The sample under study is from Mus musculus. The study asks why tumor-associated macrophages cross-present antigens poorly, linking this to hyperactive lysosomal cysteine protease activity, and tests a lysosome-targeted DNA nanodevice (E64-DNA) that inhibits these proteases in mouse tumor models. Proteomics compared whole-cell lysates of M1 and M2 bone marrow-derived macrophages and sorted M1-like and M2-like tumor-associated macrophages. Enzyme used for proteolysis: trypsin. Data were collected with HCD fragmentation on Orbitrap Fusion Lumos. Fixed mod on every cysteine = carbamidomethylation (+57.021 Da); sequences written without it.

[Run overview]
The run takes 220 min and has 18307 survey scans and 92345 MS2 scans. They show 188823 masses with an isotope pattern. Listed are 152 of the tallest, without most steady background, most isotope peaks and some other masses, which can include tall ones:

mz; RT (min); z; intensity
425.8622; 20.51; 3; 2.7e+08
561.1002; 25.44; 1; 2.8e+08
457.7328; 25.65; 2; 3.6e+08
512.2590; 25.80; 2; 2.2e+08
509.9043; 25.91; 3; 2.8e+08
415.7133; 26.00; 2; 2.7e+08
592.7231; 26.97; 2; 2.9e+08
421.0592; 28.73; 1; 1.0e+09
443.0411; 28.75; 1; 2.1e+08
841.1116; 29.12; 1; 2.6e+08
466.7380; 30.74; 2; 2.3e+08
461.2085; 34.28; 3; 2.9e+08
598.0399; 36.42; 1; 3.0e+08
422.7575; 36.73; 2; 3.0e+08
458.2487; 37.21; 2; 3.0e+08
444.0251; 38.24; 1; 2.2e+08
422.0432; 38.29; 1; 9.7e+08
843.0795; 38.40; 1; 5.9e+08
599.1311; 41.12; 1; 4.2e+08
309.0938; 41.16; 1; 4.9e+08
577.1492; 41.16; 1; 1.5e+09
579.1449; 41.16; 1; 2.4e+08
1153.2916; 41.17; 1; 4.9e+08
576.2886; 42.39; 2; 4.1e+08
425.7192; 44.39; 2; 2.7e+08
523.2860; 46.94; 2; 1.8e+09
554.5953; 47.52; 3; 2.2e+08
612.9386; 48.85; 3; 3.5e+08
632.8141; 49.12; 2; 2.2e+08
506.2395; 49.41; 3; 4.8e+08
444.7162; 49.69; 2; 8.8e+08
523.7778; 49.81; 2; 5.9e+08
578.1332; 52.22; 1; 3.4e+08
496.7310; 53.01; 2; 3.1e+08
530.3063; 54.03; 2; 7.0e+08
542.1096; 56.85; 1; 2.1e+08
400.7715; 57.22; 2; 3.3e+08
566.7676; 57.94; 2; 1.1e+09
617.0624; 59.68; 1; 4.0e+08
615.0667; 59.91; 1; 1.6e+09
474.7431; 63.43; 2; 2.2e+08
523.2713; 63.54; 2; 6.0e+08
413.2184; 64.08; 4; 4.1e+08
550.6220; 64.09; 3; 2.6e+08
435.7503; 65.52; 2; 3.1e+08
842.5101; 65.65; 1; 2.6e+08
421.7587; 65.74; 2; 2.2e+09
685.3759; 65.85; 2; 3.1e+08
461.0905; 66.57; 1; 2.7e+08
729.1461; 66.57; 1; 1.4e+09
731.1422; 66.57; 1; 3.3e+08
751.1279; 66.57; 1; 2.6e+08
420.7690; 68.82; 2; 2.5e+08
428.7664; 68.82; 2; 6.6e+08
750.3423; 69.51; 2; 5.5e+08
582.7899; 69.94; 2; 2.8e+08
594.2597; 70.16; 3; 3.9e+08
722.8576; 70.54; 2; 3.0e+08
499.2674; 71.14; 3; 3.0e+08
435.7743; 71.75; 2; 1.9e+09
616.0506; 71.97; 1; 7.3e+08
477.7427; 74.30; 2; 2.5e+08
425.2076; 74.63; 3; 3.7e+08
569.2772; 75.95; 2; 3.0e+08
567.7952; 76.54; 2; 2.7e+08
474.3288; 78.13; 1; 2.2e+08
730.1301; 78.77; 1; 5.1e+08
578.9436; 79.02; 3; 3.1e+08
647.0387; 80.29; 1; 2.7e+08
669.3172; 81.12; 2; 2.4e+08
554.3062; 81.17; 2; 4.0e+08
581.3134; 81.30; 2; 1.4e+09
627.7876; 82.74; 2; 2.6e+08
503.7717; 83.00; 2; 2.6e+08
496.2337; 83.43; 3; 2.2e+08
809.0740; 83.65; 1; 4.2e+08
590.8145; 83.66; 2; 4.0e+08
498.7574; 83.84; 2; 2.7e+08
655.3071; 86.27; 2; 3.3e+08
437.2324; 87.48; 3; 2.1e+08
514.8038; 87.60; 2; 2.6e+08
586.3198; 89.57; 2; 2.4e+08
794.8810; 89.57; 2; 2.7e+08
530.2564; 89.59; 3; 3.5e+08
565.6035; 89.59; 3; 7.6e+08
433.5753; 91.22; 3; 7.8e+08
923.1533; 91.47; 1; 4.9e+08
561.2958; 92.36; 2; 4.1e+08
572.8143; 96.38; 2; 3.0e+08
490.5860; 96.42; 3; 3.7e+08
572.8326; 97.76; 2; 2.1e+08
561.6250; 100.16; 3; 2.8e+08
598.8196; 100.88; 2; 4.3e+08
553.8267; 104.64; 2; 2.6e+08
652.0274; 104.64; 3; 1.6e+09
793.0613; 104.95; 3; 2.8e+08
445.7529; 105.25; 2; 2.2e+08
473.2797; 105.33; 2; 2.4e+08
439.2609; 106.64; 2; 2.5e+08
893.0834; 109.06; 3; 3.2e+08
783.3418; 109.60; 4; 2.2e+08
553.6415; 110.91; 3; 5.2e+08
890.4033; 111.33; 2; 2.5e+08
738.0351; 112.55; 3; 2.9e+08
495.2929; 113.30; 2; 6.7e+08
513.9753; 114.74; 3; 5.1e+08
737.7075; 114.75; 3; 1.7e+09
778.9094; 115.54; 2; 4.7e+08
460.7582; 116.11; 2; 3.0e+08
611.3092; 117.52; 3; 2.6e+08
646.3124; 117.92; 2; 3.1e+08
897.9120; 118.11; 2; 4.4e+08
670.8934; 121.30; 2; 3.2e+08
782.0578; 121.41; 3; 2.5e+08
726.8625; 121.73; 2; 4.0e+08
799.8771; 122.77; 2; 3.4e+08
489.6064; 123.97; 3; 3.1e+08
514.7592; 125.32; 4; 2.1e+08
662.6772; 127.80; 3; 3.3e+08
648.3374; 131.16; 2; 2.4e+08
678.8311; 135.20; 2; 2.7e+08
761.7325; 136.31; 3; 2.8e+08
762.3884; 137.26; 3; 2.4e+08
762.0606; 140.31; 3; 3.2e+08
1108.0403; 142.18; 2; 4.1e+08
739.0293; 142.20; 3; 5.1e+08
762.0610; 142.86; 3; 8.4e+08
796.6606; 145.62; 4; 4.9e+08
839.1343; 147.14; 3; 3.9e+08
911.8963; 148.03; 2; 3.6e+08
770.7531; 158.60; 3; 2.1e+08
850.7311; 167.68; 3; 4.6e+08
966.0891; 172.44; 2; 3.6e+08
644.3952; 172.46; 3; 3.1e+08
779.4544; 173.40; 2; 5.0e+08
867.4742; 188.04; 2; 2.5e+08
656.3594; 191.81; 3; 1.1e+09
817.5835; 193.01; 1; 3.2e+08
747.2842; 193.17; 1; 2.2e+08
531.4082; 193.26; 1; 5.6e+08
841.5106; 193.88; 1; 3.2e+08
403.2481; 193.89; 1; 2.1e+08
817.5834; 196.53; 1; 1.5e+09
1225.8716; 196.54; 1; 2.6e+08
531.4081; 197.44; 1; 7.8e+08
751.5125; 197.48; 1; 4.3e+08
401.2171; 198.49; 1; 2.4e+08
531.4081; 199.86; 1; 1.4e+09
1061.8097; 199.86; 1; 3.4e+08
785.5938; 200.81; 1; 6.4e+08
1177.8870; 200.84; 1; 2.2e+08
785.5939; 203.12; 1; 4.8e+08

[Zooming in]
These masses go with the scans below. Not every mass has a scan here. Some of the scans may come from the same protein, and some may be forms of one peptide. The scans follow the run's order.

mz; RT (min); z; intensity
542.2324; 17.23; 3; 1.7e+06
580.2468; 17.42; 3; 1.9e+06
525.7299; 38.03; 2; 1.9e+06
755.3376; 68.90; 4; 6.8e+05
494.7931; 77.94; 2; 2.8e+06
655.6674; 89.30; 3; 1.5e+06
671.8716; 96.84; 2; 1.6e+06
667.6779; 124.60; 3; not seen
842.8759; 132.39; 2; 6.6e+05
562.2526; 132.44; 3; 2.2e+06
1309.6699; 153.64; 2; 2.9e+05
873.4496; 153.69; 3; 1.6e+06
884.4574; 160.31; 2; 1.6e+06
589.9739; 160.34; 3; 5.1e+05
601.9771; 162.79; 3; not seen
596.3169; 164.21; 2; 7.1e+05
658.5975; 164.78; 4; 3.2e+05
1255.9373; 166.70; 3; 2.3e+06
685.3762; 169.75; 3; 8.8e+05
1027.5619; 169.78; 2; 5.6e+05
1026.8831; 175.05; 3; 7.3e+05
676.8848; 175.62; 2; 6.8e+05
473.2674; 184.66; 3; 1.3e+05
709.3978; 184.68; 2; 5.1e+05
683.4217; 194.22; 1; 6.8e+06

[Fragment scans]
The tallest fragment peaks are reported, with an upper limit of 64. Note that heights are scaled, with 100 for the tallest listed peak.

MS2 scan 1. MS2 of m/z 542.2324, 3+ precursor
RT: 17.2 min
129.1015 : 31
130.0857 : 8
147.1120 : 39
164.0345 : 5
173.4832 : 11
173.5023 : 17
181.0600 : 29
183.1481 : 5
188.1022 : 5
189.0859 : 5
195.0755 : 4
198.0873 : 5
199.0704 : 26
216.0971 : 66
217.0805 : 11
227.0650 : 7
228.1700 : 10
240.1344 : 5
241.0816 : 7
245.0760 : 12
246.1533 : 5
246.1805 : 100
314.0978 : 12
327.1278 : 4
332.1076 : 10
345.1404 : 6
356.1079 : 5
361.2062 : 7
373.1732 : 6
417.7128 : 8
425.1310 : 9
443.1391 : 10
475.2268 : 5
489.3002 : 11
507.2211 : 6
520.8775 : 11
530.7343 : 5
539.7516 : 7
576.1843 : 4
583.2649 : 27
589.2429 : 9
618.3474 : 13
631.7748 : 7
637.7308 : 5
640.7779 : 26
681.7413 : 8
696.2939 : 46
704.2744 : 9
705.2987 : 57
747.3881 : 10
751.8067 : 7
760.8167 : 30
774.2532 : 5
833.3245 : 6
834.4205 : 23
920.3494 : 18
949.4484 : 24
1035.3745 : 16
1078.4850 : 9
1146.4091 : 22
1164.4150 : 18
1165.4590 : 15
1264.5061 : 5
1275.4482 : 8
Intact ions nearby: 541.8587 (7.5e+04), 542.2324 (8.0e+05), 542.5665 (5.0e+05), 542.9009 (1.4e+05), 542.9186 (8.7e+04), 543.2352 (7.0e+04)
Sequence: SQEDSEDSEEKDVK
Match probability: 99%
Protein: Nuclear ubiquitous casein and cyclin-dependent kinase substrate 1 (Nucks1, Q80XU3)
Annotation: {"129.1015": "y_1-H2O", "130.0857": "y_1-NH3", "147.1120": "y_1", "188.1022": "a_2", "189.0859": "int(SE-CO)", "198.0873": "b_2-H2O", "199.0704": "b_2-NH3", "216.0971": "b_2", "217.0805": "int(SE)", "227.0650": "int(ED-H2O)", "228.1700": "y_2-H2O", "245.0760": "int(ED)", "246.1805": "y_2", "314.0978": "int(EDS-H2O)", "327.1278": "b_3-H2O", "332.1076": "int(EDS)", "345.1404": "b_3", "361.2062": "y_3", "373.1732": "int(EKD)", "417.7128": "y_7^2", "443.1391": "b_4-NH3", "475.2268": "y_8^2", "489.3002": "y_4", "539.7516": "y_9^2", "583.2649": "y_10^2", "618.3474": "y_5", "631.7748": "y_11-H2O^2", "640.7779": "y_11^2", "681.7413": "b_12-NH3^2", "696.2939": "y_12-H2O^2", "705.2987": "y_12^2", "747.3881": "y_6", "760.8167": "y_13-NH3^2", "774.2532": "b_7-NH3", "834.4205": "y_7", "949.4484": "y_8", "1078.4850": "y_9"}

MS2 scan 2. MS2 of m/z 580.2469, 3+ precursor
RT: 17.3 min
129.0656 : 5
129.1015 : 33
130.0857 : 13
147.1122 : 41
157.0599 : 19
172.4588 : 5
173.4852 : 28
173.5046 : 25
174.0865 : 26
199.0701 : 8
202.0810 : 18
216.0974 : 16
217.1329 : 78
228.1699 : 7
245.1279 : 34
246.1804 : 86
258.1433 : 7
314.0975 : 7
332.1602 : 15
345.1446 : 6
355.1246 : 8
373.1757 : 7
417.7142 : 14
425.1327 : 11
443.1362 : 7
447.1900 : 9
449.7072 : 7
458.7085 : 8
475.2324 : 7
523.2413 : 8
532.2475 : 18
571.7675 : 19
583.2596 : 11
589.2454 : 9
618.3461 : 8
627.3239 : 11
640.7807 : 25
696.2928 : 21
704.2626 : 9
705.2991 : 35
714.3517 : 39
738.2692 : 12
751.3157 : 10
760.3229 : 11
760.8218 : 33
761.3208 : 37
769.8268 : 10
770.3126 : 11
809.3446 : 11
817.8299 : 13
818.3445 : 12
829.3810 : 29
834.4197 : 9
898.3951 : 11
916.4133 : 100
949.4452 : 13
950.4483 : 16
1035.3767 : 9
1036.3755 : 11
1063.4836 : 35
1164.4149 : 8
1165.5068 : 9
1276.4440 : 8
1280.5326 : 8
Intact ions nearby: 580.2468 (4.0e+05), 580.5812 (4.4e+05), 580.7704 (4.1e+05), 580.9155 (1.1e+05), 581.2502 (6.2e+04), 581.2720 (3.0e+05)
Compared with scan 1, this peptide measures about 114.04 Da heavier. Shared peaks include scan 1's y_5, y_7, y_7^2, y_8, y_8^2, y_10^2, y_11^2 and y_12^2.
Sequence: NSQEDSEDSEEKDVK
Match probability: 99%
Protein: Nuclear ubiquitous casein and cyclin-dependent kinase substrate 1 (Nucks1, Q80XU3)
Annotation: {"129.1015": "y_1-H2O", "130.0857": "y_1-NH3", "147.1122": "y_1", "174.0865": "a_2", "202.0810": "b_2", "228.1699": "y_2-H2O", "246.1804": "y_2", "417.7142": "y_7^2", "475.2324": "y_8^2", "583.2596": "y_10^2", "618.3461": "y_5", "640.7807": "y_11^2", "696.2928": "y_12-H2O^2", "705.2991": "y_12^2", "738.2692": "b_13-H2O^2", "760.3229": "y_13-H2O^2", "760.8218": "y_13-NH3^2", "761.3208": "y_13-NH3^2+i", "834.4197": "y_7", "949.4452": "y_8", "1165.5068": "y_10", "1280.5326": "y_11"}

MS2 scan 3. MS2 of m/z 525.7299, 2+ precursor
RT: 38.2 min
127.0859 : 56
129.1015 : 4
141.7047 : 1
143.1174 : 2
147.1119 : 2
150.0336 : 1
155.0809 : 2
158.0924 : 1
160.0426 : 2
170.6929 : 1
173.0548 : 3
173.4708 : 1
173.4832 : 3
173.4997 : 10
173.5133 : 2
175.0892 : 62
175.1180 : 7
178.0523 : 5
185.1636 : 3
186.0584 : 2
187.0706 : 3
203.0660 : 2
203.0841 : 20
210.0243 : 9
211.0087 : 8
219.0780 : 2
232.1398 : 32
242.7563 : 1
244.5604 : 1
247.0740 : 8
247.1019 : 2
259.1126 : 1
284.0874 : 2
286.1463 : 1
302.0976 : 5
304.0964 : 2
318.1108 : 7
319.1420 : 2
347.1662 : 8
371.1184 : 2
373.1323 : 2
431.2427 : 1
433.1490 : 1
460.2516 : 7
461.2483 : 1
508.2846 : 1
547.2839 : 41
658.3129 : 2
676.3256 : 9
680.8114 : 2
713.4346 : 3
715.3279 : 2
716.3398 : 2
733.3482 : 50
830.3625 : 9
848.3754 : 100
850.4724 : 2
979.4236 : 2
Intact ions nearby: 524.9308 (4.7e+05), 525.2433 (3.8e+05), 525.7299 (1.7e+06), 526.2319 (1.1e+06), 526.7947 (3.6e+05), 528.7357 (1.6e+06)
Sequence: MEGGEVTGDR
Match probability: 98%
Protein: Ribosomal RNA processing protein 36 homolog (Rrp36, Q3UFY0)
Annotation: {"158.0924": "y_1-NH3", "175.1180": "y_1", "318.1108": "b_3", "347.1662": "y_3", "373.1323": "int(EGGE)", "547.2839": "y_5", "658.3129": "y_6-H2O", "676.3256": "y_6", "715.3279": "y_7-H2O", "733.3482": "y_7"}

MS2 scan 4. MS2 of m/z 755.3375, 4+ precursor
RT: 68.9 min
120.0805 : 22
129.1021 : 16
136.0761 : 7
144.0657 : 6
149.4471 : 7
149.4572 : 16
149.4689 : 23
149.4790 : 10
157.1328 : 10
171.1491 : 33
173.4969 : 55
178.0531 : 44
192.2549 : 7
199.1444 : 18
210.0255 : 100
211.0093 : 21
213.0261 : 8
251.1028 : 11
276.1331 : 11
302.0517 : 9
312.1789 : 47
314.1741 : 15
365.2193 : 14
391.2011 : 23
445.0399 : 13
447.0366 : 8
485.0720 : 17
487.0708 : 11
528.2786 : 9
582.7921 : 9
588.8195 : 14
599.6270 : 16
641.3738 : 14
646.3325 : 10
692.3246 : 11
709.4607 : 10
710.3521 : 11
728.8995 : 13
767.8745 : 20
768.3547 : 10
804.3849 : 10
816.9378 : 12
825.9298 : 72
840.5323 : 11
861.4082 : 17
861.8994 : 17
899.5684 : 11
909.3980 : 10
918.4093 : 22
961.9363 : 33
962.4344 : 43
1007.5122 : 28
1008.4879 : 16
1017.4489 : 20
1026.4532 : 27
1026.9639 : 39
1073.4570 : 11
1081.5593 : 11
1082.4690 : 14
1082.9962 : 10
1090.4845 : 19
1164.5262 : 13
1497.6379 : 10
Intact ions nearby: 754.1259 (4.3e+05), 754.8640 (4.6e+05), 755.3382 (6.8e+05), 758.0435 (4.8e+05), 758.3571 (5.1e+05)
Sequence: VVDYSQFQESDDADEDYGRDSGPPAKK
Match probability: 90%
Protein: Nuclear ubiquitous casein and cyclin-dependent kinase substrate 1 (Nucks1, Q80XU3)
Annotation: {"120.0805": "immonium F", "129.1021": "y_1-H2O", "136.0761": "immonium Y", "171.1491": "a_2", "199.1444": "b_2", "314.1741": "b_3", "692.3246": "b_6", "710.3521": "y_13^2", "767.8745": "y_14^2", "909.3980": "y_17-H2O^2", "918.4093": "y_17^2", "961.9363": "y_18^2", "962.4344": "y_18^2+i", "1017.4489": "y_19-H2O^2", "1026.4532": "y_19^2", "1026.9639": "y_19^2+i", "1090.4845": "y_20^2"}

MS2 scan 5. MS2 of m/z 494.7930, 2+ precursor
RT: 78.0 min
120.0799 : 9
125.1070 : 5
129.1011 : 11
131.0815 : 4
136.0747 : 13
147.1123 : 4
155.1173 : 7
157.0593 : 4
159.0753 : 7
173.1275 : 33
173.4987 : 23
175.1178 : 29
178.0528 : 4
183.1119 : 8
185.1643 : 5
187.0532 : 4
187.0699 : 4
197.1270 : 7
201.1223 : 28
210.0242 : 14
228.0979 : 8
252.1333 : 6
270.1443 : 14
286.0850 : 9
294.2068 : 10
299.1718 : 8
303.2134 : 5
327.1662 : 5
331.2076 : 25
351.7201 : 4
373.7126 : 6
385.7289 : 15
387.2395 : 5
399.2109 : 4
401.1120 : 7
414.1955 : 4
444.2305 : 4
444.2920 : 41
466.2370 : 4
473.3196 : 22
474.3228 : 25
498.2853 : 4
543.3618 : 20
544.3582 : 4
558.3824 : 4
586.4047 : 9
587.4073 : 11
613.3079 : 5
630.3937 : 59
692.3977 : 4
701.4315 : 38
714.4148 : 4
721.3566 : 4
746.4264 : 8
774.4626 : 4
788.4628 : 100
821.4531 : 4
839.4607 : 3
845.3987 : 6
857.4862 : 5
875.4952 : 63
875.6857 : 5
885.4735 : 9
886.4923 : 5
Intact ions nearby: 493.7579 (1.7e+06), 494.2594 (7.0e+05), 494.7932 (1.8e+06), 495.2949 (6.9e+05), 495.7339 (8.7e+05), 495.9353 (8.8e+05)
Sequence: LSSASVLGVR
Match probability: 99%
Protein: Arf-GAP with Rho-GAP domain, ANK repeat and PH domain-containing protein 1 (Arap1, Q4LDD4)
Annotation: {"131.0815": "int(SA-CO)", "159.0753": "int(SA)", "173.1275": "a_2", "175.1178": "y_1", "183.1119": "b_2-H2O", "201.1223": "b_2", "270.1443": "b_3-H2O", "331.2076": "y_3", "385.7289": "y_8-H2O^2", "444.2920": "y_4", "543.3618": "y_5", "630.3937": "y_6", "701.4315": "y_7", "788.4628": "y_8", "857.4862": "y_9-H2O", "875.4952": "y_9"}

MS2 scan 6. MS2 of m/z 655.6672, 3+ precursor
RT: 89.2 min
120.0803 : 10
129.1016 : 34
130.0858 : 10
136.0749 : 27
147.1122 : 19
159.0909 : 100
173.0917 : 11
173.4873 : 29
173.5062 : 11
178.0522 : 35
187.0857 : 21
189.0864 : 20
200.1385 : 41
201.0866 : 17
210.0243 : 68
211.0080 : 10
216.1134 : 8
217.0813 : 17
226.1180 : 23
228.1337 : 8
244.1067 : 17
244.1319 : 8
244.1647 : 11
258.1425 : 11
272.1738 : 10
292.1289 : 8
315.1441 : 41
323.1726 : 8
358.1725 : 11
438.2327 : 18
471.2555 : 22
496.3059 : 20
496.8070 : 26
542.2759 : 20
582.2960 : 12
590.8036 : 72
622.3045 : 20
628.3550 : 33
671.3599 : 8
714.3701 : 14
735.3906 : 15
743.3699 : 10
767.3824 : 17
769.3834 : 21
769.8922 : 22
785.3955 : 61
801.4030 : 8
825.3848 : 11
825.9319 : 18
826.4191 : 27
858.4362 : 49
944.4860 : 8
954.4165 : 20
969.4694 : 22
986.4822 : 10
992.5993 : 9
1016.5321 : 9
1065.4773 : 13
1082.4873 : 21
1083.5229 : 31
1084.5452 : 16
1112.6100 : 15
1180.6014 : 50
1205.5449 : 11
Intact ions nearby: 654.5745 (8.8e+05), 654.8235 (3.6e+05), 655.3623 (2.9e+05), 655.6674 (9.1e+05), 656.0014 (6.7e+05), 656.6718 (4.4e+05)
Sequence: AGWLDKNPPQGSYIYQK
Match probability: 99%
Protein: Arf-GAP with Rho-GAP domain, ANK repeat and PH domain-containing protein 1 (Arap1, Q4LDD4)
Annotation: {"129.1016": "y_1-H2O", "130.0858": "y_1-NH3", "136.0749": "immonium Y", "147.1122": "y_1", "159.0909": "immonium W", "216.1134": "int(GW-CO)", "226.1180": "int(PQ)", "244.1067": "int(GW)", "258.1425": "y_2-NH3", "292.1289": "int(YQ)", "315.1441": "b_3", "323.1726": "int(PPQ)", "358.1725": "int(DKN)", "438.2327": "y_3", "471.2555": "int(LDKN)", "542.2759": "y_9^2", "582.2960": "y_10-NH3^2", "590.8036": "y_10^2", "671.3599": "b_6", "714.3701": "y_5", "767.3824": "b_7-H2O", "769.3834": "y_13^2", "769.8922": "y_13^2+i", "785.3955": "b_7", "801.4030": "y_6", "825.9319": "y_14^2", "858.4362": "y_7", "969.4694": "y_8-NH3", "986.4822": "y_8", "1180.6014": "y_10"}

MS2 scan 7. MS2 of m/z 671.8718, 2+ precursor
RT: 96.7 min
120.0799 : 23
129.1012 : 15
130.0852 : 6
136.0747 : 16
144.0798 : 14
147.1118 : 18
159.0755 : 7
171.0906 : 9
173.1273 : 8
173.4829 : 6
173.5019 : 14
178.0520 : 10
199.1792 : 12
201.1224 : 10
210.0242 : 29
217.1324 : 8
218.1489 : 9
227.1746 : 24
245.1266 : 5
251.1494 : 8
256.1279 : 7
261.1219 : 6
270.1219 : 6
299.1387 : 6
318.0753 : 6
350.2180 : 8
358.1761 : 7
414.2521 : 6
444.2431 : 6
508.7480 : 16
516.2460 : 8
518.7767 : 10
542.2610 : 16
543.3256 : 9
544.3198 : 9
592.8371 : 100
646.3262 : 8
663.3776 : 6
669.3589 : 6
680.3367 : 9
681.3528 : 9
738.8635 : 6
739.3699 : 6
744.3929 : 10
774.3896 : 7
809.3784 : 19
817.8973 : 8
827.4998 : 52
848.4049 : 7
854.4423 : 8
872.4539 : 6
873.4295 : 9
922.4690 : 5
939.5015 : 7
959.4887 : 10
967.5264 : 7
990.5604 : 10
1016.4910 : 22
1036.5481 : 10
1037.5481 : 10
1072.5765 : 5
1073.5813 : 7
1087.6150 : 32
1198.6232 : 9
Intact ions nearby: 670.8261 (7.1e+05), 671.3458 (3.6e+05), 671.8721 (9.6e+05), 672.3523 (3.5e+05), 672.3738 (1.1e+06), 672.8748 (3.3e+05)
Sequence: TGPPYPQASLLAK
Match probability: 99%
Protein: Arf-GAP with Rho-GAP domain, ANK repeat and PH domain-containing protein 1 (Arap1, Q4LDD4)
Annotation: {"129.1012": "y_1-H2O", "130.0852": "y_1-NH3", "136.0747": "immonium Y", "147.1118": "y_1", "159.0755": "b_2", "201.1224": "y_2-NH3", "218.1489": "y_2", "256.1279": "b_3", "358.1761": "int(PPY)", "414.2521": "y_8^2", "516.2460": "b_5", "544.3198": "y_10^2", "592.8371": "y_11^2", "827.4998": "y_8", "990.5604": "y_9", "1087.6150": "y_10"}

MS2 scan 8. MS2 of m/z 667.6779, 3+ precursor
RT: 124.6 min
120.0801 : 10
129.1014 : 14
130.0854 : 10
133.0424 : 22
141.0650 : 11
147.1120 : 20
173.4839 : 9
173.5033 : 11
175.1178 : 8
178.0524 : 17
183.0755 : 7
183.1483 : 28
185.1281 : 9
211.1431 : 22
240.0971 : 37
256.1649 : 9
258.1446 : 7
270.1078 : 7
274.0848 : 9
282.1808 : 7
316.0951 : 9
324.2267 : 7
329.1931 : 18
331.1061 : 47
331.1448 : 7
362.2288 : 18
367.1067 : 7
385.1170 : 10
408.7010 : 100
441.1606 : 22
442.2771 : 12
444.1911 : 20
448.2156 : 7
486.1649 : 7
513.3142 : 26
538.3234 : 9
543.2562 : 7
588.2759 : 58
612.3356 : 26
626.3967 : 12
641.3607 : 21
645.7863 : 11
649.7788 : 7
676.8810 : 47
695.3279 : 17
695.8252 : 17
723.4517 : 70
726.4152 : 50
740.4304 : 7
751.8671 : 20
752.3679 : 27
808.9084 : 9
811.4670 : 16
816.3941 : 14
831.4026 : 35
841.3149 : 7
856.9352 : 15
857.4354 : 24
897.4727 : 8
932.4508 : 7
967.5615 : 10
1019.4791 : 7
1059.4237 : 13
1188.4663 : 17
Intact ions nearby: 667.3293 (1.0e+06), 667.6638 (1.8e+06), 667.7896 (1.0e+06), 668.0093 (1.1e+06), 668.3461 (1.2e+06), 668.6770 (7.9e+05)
Sequence: IAAVESCFGASGQPLALPGR
Match probability: 90%
Protein: Pleckstrin homology domain-containing family F member 1 (Plekhf1, Q3TB82)
Annotation: {"120.0801": "immonium F", "133.0424": "immonium C(cam)", "175.1178": "y_1", "185.1281": "b_2", "256.1649": "b_3", "329.1931": "y_3", "362.2288": "y_7^2", "442.2771": "y_4", "513.3142": "y_5", "626.3967": "y_6", "723.4517": "y_7"}

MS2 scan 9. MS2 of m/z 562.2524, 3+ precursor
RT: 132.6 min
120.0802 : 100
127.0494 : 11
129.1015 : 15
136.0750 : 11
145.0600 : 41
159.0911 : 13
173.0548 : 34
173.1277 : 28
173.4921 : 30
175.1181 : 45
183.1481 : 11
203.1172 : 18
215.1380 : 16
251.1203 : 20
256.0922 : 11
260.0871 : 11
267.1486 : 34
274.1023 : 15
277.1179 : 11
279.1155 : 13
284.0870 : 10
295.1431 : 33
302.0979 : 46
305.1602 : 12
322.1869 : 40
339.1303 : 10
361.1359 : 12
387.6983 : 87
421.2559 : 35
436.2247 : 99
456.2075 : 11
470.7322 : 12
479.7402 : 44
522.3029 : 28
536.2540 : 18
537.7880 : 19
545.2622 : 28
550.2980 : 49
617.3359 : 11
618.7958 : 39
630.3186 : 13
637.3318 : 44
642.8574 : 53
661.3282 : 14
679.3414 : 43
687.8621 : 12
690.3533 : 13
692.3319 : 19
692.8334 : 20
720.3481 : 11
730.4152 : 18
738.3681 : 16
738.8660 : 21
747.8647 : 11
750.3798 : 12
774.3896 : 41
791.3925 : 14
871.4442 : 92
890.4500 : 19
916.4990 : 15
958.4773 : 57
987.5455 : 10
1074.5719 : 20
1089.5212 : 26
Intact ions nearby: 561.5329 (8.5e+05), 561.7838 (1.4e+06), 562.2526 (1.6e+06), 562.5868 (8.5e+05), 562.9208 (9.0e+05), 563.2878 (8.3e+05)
Sequence: N[Deamidated]GEFFMSPHDFVTR
Match probability: 98%
Protein: Electrogenic aspartate/glutamate antiporter SLC25A13, mitochondrial (Slc25a13, Q9QXX4)
Annotation: {"120.0802": "immonium F", "145.0600": "a_2", "173.0548": "b_2", "175.1181": "y_1", "251.1203": "int(FM-CO)", "267.1486": "int(FF-CO)", "274.1023": "a_3", "277.1179": "int(EF)", "279.1155": "int(FM)", "284.0870": "b_3-H2O", "295.1431": "int(FF)", "302.0979": "b_3", "387.6983": "y_6^2", "436.2247": "y_7^2", "470.7322": "y_8-H2O^2", "479.7402": "y_8^2", "522.3029": "y_4", "536.2540": "y_9-H2O^2", "545.2622": "y_9^2", "618.7958": "y_10^2", "637.3318": "y_5", "692.3319": "y_11^2", "692.8334": "y_11^2+i", "774.3896": "y_6", "871.4442": "y_7", "958.4773": "y_8", "1089.5212": "y_9"}

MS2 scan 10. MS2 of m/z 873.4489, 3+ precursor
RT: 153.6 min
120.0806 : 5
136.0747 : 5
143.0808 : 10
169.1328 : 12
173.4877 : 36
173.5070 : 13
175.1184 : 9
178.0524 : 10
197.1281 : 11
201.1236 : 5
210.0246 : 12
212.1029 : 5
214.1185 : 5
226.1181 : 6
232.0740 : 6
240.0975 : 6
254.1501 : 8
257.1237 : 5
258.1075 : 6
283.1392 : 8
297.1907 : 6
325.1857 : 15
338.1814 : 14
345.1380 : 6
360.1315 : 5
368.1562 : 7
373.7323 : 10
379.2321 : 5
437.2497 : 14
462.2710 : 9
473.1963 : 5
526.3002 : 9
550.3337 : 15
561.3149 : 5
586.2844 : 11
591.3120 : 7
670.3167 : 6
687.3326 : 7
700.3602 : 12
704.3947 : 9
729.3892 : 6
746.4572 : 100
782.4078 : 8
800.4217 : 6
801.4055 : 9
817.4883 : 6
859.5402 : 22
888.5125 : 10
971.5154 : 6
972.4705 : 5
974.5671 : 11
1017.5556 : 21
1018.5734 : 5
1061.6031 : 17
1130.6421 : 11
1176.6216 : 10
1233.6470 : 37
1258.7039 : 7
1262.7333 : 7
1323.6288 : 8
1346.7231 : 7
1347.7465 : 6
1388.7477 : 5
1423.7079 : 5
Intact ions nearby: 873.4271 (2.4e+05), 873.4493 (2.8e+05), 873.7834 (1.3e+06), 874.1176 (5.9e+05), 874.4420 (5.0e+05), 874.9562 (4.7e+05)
Sequence: AAASLGDTLSEQQLGDSDIPVIVYR
Match probability: 99%
Protein: Arf-GAP with Rho-GAP domain, ANK repeat and PH domain-containing protein 1 (Arap1, Q4LDD4)
Annotation: {"136.0747": "immonium Y", "143.0808": "b_2", "169.1328": "int(PV-CO)", "175.1184": "y_1", "197.1281": "int(PV)", "201.1236": "int(SL)", "214.1185": "b_3", "240.0975": "int(EQ-H2O)", "257.1237": "int(QQ)", "258.1075": "int(EQ)", "283.1392": "b_4-H2O", "338.1814": "y_2", "345.1380": "int(SEQ)", "373.7323": "y_6^2", "437.2497": "y_3", "473.1963": "int(SEQQ)", "550.3337": "y_4", "586.2844": "b_7", "687.3326": "b_8", "729.3892": "y_13-NH3^2", "746.4572": "y_6", "782.4078": "b_9-H2O", "800.4217": "b_9", "859.5402": "y_7", "974.5671": "y_8", "1061.6031": "y_9", "1176.6216": "y_10", "1233.6470": "y_11", "1346.7231": "y_12"}

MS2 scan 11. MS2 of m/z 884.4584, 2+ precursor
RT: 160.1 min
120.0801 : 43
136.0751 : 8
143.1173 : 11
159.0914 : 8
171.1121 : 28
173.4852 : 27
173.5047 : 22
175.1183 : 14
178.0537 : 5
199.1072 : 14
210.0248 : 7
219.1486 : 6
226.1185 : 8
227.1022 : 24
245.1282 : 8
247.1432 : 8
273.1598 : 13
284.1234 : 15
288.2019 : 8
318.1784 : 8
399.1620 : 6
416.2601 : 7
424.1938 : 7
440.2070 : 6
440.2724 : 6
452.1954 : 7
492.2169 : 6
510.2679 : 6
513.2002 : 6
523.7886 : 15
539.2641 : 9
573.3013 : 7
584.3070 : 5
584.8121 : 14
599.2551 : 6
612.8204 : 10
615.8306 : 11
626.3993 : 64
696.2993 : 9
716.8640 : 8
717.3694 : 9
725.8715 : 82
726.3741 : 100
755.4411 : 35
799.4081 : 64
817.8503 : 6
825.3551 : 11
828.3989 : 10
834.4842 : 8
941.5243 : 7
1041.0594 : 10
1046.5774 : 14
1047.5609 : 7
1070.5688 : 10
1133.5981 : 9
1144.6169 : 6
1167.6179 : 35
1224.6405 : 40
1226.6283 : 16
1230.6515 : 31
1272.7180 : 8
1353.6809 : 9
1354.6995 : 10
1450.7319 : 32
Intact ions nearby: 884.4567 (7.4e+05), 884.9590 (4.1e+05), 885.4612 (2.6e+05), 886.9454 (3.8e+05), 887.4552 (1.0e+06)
Sequence: AVFPEGPWEEPLQLR
Match probability: 99%
Protein: Arf-GAP with Rho-GAP domain, ANK repeat and PH domain-containing protein 1 (Arap1, Q4LDD4)
Annotation: {"120.0801": "immonium F", "143.1173": "a_2", "159.0914": "immonium W", "171.1121": "b_2", "175.1183": "y_1", "199.1072": "int(PE-CO)", "219.1486": "int(VF-CO)", "227.1022": "int(PE)", "245.1282": "int(FP)", "247.1432": "int(VF)", "284.1234": "int(PEG)", "288.2019": "y_2", "318.1784": "b_3", "416.2601": "y_3", "584.3070": "y_9^2", "612.8204": "y_10^2", "626.3993": "y_5", "696.2993": "int(PEGPWE)", "716.8640": "y_12-H2O^2", "717.3694": "y_12-NH3^2", "725.8715": "y_12^2", "726.3741": "y_12^2+i", "755.4411": "y_6", "799.4081": "y_13^2", "1070.5688": "y_8", "1167.6179": "y_9", "1224.6405": "y_10", "1353.6809": "y_11", "1450.7319": "y_12"}

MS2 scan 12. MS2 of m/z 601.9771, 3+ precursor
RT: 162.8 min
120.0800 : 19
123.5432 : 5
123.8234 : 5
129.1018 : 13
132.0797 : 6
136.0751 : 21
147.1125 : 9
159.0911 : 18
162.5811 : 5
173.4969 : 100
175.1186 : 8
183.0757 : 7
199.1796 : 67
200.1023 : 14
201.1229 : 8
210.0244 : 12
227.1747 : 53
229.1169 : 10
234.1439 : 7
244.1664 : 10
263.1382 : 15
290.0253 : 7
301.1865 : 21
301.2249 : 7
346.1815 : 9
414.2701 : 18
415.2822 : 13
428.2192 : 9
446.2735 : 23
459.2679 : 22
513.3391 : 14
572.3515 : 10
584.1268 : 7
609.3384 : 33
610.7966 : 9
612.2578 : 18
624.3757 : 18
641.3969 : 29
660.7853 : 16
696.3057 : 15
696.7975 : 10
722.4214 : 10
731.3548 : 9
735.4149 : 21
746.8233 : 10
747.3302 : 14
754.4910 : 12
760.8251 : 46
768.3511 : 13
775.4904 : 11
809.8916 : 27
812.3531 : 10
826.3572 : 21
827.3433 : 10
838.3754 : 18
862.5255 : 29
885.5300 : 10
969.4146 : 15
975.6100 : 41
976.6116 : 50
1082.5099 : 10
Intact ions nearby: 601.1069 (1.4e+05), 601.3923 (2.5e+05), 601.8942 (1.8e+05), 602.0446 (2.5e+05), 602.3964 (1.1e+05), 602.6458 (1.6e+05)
Sequence: KYQSMEAMLLYLASR
Match probability: 90%
Protein: Arf-GAP with Rho-GAP domain, ANK repeat and PH domain-containing protein 1 (Arap1, Q4LDD4)
Annotation: {"136.0751": "immonium Y", "175.1186": "y_1", "446.2735": "y_4", "609.3384": "y_5", "722.4214": "y_6", "838.3754": "b_7", "969.4146": "b_8", "1082.5099": "b_9"}

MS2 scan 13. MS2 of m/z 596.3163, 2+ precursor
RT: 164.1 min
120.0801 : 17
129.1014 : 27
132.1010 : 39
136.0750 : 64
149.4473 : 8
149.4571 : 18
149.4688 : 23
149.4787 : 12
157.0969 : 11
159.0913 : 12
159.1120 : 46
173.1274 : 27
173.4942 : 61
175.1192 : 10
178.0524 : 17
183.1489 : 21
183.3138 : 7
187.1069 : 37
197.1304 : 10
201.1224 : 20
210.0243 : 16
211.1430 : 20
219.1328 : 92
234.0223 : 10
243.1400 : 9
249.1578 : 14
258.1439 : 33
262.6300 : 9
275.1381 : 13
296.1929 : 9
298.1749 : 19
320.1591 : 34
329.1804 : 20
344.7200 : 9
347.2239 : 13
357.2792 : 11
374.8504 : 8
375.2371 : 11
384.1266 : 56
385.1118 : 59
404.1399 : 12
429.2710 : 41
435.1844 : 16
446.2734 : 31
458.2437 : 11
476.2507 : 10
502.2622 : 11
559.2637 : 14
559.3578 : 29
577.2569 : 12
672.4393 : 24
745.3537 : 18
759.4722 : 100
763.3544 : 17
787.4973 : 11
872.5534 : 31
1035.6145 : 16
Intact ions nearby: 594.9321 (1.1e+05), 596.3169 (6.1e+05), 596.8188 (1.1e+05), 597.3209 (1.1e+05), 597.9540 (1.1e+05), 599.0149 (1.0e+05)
Sequence: SVAAFTADPLSL
Match probability: 99%
Protein: Arf-GAP with Rho-GAP domain, ANK repeat and PH domain-containing protein 1 (Arap1, Q4LDD4)
Annotation: {"120.0801": "immonium F", "132.1010": "y_1", "159.1120": "a_2", "187.1069": "b_2", "201.1224": "y_2-H2O", "219.1328": "y_2", "258.1439": "b_3", "298.1749": "int(PLS)", "320.1591": "int(AFT)", "329.1804": "b_4", "429.2710": "y_4", "435.1844": "int(FTAD)", "476.2507": "b_5", "745.3537": "b_8-H2O", "763.3544": "b_8"}

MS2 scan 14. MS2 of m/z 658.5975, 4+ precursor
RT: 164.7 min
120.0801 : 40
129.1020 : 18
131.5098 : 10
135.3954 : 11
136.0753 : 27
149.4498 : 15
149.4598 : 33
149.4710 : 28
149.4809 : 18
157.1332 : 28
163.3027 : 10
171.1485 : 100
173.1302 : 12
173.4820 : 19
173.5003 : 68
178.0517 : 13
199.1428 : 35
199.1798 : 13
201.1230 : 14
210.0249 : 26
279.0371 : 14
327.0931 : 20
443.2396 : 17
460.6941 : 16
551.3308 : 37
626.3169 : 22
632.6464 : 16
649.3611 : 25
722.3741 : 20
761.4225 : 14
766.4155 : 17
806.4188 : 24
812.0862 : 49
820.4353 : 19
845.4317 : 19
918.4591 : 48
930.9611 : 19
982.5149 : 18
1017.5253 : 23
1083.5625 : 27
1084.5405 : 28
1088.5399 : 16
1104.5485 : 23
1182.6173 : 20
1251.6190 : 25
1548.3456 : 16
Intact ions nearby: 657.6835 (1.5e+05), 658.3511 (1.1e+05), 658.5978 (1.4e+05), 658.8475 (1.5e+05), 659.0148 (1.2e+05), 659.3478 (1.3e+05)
Sequence: VVEDLINHYVVVFSVDEEELRK
Match probability: 90%
Protein: Arf-GAP with Rho-GAP domain, ANK repeat and PH domain-containing protein 1 (Arap1, Q4LDD4)
Annotation: {"120.0801": "immonium F", "129.1020": "y_1-H2O", "136.0753": "immonium Y", "171.1485": "a_2", "199.1428": "b_2", "626.3169": "y_10^2", "766.4155": "y_13-NH3^2", "918.4591": "y_7", "1017.5253": "y_8", "1083.5625": "b_9", "1104.5485": "y_9", "1182.6173": "b_10", "1251.6190": "y_10"}

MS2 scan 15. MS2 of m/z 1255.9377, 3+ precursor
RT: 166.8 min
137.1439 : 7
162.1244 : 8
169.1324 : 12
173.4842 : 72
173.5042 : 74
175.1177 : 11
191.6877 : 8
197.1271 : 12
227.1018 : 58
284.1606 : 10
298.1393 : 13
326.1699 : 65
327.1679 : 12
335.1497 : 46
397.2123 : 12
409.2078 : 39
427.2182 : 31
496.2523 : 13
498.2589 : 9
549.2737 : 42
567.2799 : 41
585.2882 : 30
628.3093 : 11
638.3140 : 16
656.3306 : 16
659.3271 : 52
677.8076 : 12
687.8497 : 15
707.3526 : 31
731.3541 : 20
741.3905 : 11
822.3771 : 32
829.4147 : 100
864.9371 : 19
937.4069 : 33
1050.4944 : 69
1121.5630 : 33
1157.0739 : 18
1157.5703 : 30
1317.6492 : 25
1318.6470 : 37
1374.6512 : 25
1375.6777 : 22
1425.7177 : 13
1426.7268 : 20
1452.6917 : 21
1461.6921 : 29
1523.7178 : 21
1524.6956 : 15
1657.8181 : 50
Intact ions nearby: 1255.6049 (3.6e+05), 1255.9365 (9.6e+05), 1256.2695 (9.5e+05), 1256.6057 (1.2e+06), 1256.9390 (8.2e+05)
Sequence: no peptide assigned

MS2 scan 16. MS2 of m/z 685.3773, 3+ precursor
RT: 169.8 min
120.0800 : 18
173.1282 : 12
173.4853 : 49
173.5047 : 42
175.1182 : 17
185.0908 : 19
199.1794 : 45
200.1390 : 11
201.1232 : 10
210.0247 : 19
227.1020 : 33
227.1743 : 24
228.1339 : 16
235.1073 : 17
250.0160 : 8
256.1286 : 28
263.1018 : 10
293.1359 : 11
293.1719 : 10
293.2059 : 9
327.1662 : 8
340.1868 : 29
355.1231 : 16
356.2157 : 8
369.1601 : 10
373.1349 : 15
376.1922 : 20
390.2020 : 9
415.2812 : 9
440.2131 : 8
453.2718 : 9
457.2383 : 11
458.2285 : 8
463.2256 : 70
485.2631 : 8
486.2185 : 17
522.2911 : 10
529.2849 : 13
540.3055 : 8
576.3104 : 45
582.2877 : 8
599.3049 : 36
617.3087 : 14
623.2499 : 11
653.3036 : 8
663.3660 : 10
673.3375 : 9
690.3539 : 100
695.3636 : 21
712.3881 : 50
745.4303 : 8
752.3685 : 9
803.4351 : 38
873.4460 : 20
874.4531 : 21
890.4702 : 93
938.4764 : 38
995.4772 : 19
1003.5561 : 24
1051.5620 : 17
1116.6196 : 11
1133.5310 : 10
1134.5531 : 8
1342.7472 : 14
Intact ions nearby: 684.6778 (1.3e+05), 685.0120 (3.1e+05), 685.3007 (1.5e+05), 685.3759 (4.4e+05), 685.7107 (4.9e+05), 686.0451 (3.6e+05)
Sequence: IIEENIPELLSLNLSSNR
Match probability: 99%
Protein: Nuclear RNA export factor 1 (Nxf1, Q99JX7)
Annotation: {"173.1282": "int(LS-CO)", "175.1182": "y_1", "199.1794": "a_2", "200.1390": "int(NI-CO)", "201.1232": "int(LS)", "227.1020": "int(PE)", "227.1743": "b_2", "228.1339": "int(NI)", "340.1868": "int(IPE)", "355.1231": "int(EEN-H2O)", "356.2157": "b_3", "373.1349": "int(EEN)", "376.1922": "y_3", "453.2718": "int(IPEL)", "463.2256": "y_4", "485.2631": "b_4", "486.2185": "int(IEEN)", "540.3055": "int(PELLS)", "576.3104": "y_5", "582.2877": "b_5-NH3", "599.3049": "b_5", "663.3660": "y_12-NH3^2", "673.3375": "y_6-NH3", "690.3539": "y_6", "695.3636": "b_6-NH3", "712.3881": "b_6", "803.4351": "y_7", "873.4460": "y_8-NH3", "874.4531": "y_8-NH3+i", "890.4702": "y_8", "938.4764": "b_8", "1003.5561": "y_9", "1051.5620": "b_9", "1116.6196": "y_10", "1342.7472": "y_12"}

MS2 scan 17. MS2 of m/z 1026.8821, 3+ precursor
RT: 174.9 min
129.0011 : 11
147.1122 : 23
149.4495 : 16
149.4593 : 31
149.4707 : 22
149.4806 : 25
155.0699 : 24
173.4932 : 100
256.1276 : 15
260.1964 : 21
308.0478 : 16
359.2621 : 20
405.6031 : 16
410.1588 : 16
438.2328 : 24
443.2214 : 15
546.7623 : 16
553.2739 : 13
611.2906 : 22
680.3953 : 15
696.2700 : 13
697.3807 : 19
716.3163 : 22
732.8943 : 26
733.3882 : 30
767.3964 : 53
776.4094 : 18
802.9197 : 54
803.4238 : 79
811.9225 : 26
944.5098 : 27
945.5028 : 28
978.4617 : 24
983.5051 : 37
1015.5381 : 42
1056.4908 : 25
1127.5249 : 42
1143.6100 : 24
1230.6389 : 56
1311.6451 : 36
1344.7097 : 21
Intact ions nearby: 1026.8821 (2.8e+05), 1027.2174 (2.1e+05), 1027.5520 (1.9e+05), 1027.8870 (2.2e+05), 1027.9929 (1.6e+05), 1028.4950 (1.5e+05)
Sequence: SPASIEELRPLEAASAILSQADNEQVVLK
Match probability: 90%
Protein: Guanine nucleotide-binding protein-like 3 (Gnl3, Q8CI11)
Annotation: {"147.1122": "y_1", "256.1276": "b_3", "260.1964": "y_2", "359.2621": "y_3", "438.2328": "b_5-H2O", "697.3807": "b_13^2", "732.8943": "b_14^2", "767.3964": "b_15-H2O^2", "776.4094": "b_15^2", "802.9197": "b_16-H2O^2", "803.4238": "b_16-NH3^2", "811.9225": "b_16^2", "944.5098": "y_8", "983.5051": "b_9", "1015.5381": "y_9", "1143.6100": "y_10", "1230.6389": "y_11"}

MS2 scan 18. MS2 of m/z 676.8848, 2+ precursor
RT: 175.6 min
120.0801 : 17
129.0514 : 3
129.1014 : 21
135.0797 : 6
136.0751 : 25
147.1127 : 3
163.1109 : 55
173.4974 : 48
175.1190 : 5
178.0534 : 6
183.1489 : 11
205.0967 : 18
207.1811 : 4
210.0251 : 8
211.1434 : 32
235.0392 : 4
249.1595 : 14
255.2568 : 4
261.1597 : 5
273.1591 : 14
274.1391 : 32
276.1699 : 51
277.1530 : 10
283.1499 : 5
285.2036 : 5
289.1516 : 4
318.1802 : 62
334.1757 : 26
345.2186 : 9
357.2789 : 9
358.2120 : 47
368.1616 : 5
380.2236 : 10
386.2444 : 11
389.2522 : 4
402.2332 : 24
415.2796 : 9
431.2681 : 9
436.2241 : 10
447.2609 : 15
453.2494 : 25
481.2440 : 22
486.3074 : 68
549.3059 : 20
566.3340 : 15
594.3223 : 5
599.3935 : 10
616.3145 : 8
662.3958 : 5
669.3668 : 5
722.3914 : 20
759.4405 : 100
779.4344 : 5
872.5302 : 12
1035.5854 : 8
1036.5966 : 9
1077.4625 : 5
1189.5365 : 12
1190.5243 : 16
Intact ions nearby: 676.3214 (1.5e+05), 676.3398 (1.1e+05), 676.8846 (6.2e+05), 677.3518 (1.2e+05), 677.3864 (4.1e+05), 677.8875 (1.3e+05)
Sequence: FGLYLPLFKPSA
Match probability: 99%
Protein: Electrogenic aspartate/glutamate antiporter SLC25A13, mitochondrial (Slc25a13, Q9QXX4)
Annotation: {"120.0801": "immonium F", "136.0751": "immonium Y", "205.0967": "b_2", "274.1391": "y_3", "318.1802": "b_3", "334.1757": "int(GLY)", "358.2120": "int(PLF)", "380.2236": "y_7^2", "389.2522": "int(LFK)", "402.2332": "y_4", "447.2609": "int(GLYL)", "453.2494": "a_4", "481.2440": "b_4", "486.3074": "int(PLFK)", "549.3059": "y_5", "566.3340": "a_5", "594.3223": "b_5", "759.4405": "y_7", "872.5302": "y_8", "1035.5854": "y_9", "1036.5966": "y_9+i"}

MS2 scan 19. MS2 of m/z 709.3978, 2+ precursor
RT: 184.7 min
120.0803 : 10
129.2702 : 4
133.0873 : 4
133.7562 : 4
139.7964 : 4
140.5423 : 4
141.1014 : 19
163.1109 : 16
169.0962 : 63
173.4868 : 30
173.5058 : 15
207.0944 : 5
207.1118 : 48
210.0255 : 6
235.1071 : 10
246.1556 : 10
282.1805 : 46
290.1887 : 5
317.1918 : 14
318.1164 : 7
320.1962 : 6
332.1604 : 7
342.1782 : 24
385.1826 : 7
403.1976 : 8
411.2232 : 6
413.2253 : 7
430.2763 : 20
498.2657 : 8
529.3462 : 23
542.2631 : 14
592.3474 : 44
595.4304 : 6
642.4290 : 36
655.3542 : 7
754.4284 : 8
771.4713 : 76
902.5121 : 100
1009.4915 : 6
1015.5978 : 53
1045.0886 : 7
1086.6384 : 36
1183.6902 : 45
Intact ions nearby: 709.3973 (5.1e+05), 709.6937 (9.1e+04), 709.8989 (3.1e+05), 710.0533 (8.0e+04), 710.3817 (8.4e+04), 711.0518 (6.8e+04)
Sequence: SFPALMELVLAAR
Match probability: 99%
Protein: Conserved oligomeric Golgi complex subunit 2 (Cog2, Q921L5)
Annotation: {"120.0803": "immonium F", "141.1014": "int(PA-CO)", "169.0962": "int(PA)", "207.1118": "a_2", "235.1071": "b_2", "246.1556": "y_2", "282.1805": "int(PAL)", "317.1918": "y_3", "332.1604": "b_3", "385.1826": "b_4-H2O", "403.1976": "b_4", "430.2763": "y_4", "498.2657": "b_5-H2O", "529.3462": "y_5", "542.2631": "int(PALME)", "592.3474": "y_11^2", "642.4290": "y_6", "771.4713": "y_7", "902.5121": "y_8", "1015.5978": "y_9", "1086.6384": "y_10", "1183.6902": "y_11"}

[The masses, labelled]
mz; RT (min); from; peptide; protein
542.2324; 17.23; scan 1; SQEDSEDSEEKDVK; Nucks1
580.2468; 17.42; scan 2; NSQEDSEDSEEKDVK; Nucks1
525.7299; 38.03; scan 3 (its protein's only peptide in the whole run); MEGGEVTGDR; Rrp36 (rests on one peptide)
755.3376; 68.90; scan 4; VVDYSQFQESDDADEDYGRDSGPPAKK; Nucks1
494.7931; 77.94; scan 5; LSSASVLGVR; Arap1
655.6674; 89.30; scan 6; AGWLDKNPPQGSYIYQK; Arap1
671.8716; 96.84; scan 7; TGPPYPQASLLAK; Arap1
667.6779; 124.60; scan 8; IAAVESCFGASGQPLALPGR; Plekhf1
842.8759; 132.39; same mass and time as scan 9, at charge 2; N[Deamidated]GEFFMSPHDFVTR; Slc25a13
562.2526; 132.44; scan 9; N[Deamidated]GEFFMSPHDFVTR; Slc25a13
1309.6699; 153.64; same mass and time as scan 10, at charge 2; AAASLGDTLSEQQLGDSDIPVIVYR; Arap1
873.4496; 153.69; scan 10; AAASLGDTLSEQQLGDSDIPVIVYR; Arap1
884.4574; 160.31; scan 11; AVFPEGPWEEPLQLR; Arap1
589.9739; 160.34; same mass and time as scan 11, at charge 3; AVFPEGPWEEPLQLR; Arap1
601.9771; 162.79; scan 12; KYQSMEAMLLYLASR; Arap1
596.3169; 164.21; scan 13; SVAAFTADPLSL; Arap1
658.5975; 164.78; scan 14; VVEDLINHYVVVFSVDEEELRK; Arap1
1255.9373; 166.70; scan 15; unknown; -
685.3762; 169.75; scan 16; IIEENIPELLSLNLSSNR; Nxf1
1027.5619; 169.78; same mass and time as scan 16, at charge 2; IIEENIPELLSLNLSSNR; Nxf1
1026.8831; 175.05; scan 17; SPASIEELRPLEAASAILSQADNEQVVLK; Gnl3
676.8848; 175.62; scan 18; FGLYLPLFKPSA; Slc25a13
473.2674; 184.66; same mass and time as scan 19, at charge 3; SFPALMELVLAAR; Cog2
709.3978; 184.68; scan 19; SFPALMELVLAAR; Cog2
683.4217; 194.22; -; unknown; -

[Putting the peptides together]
- Scans 1, 2 and 4: 3 peptides of Nuclear ubiquitous casein and cyclin-dependent kinase substrate 1 (Nucks1, Q80XU3). These scans cover residues 10-36 and 53-67 of its 234 residues.
- Scans 5, 6, 7, 10, 11, 12, 13 and 14: 8 peptides of Arf-GAP with Rho-GAP domain, ANK repeat and PH domain-containing protein 1 (Arap1, Q4LDD4). These scans cover residues 162-174, 333-349, 429-438, 895-909, 954-978, 1129-1150, 1260-1274 and 1437-1448 of its 1452 residues.
- Scans 9 and 18: 2 peptides of Electrogenic aspartate/glutamate antiporter SLC25A13, mitochondrial (Slc25a13, Q9QXX4). These scans cover residues 30-43 and 655-666 of its 676 residues.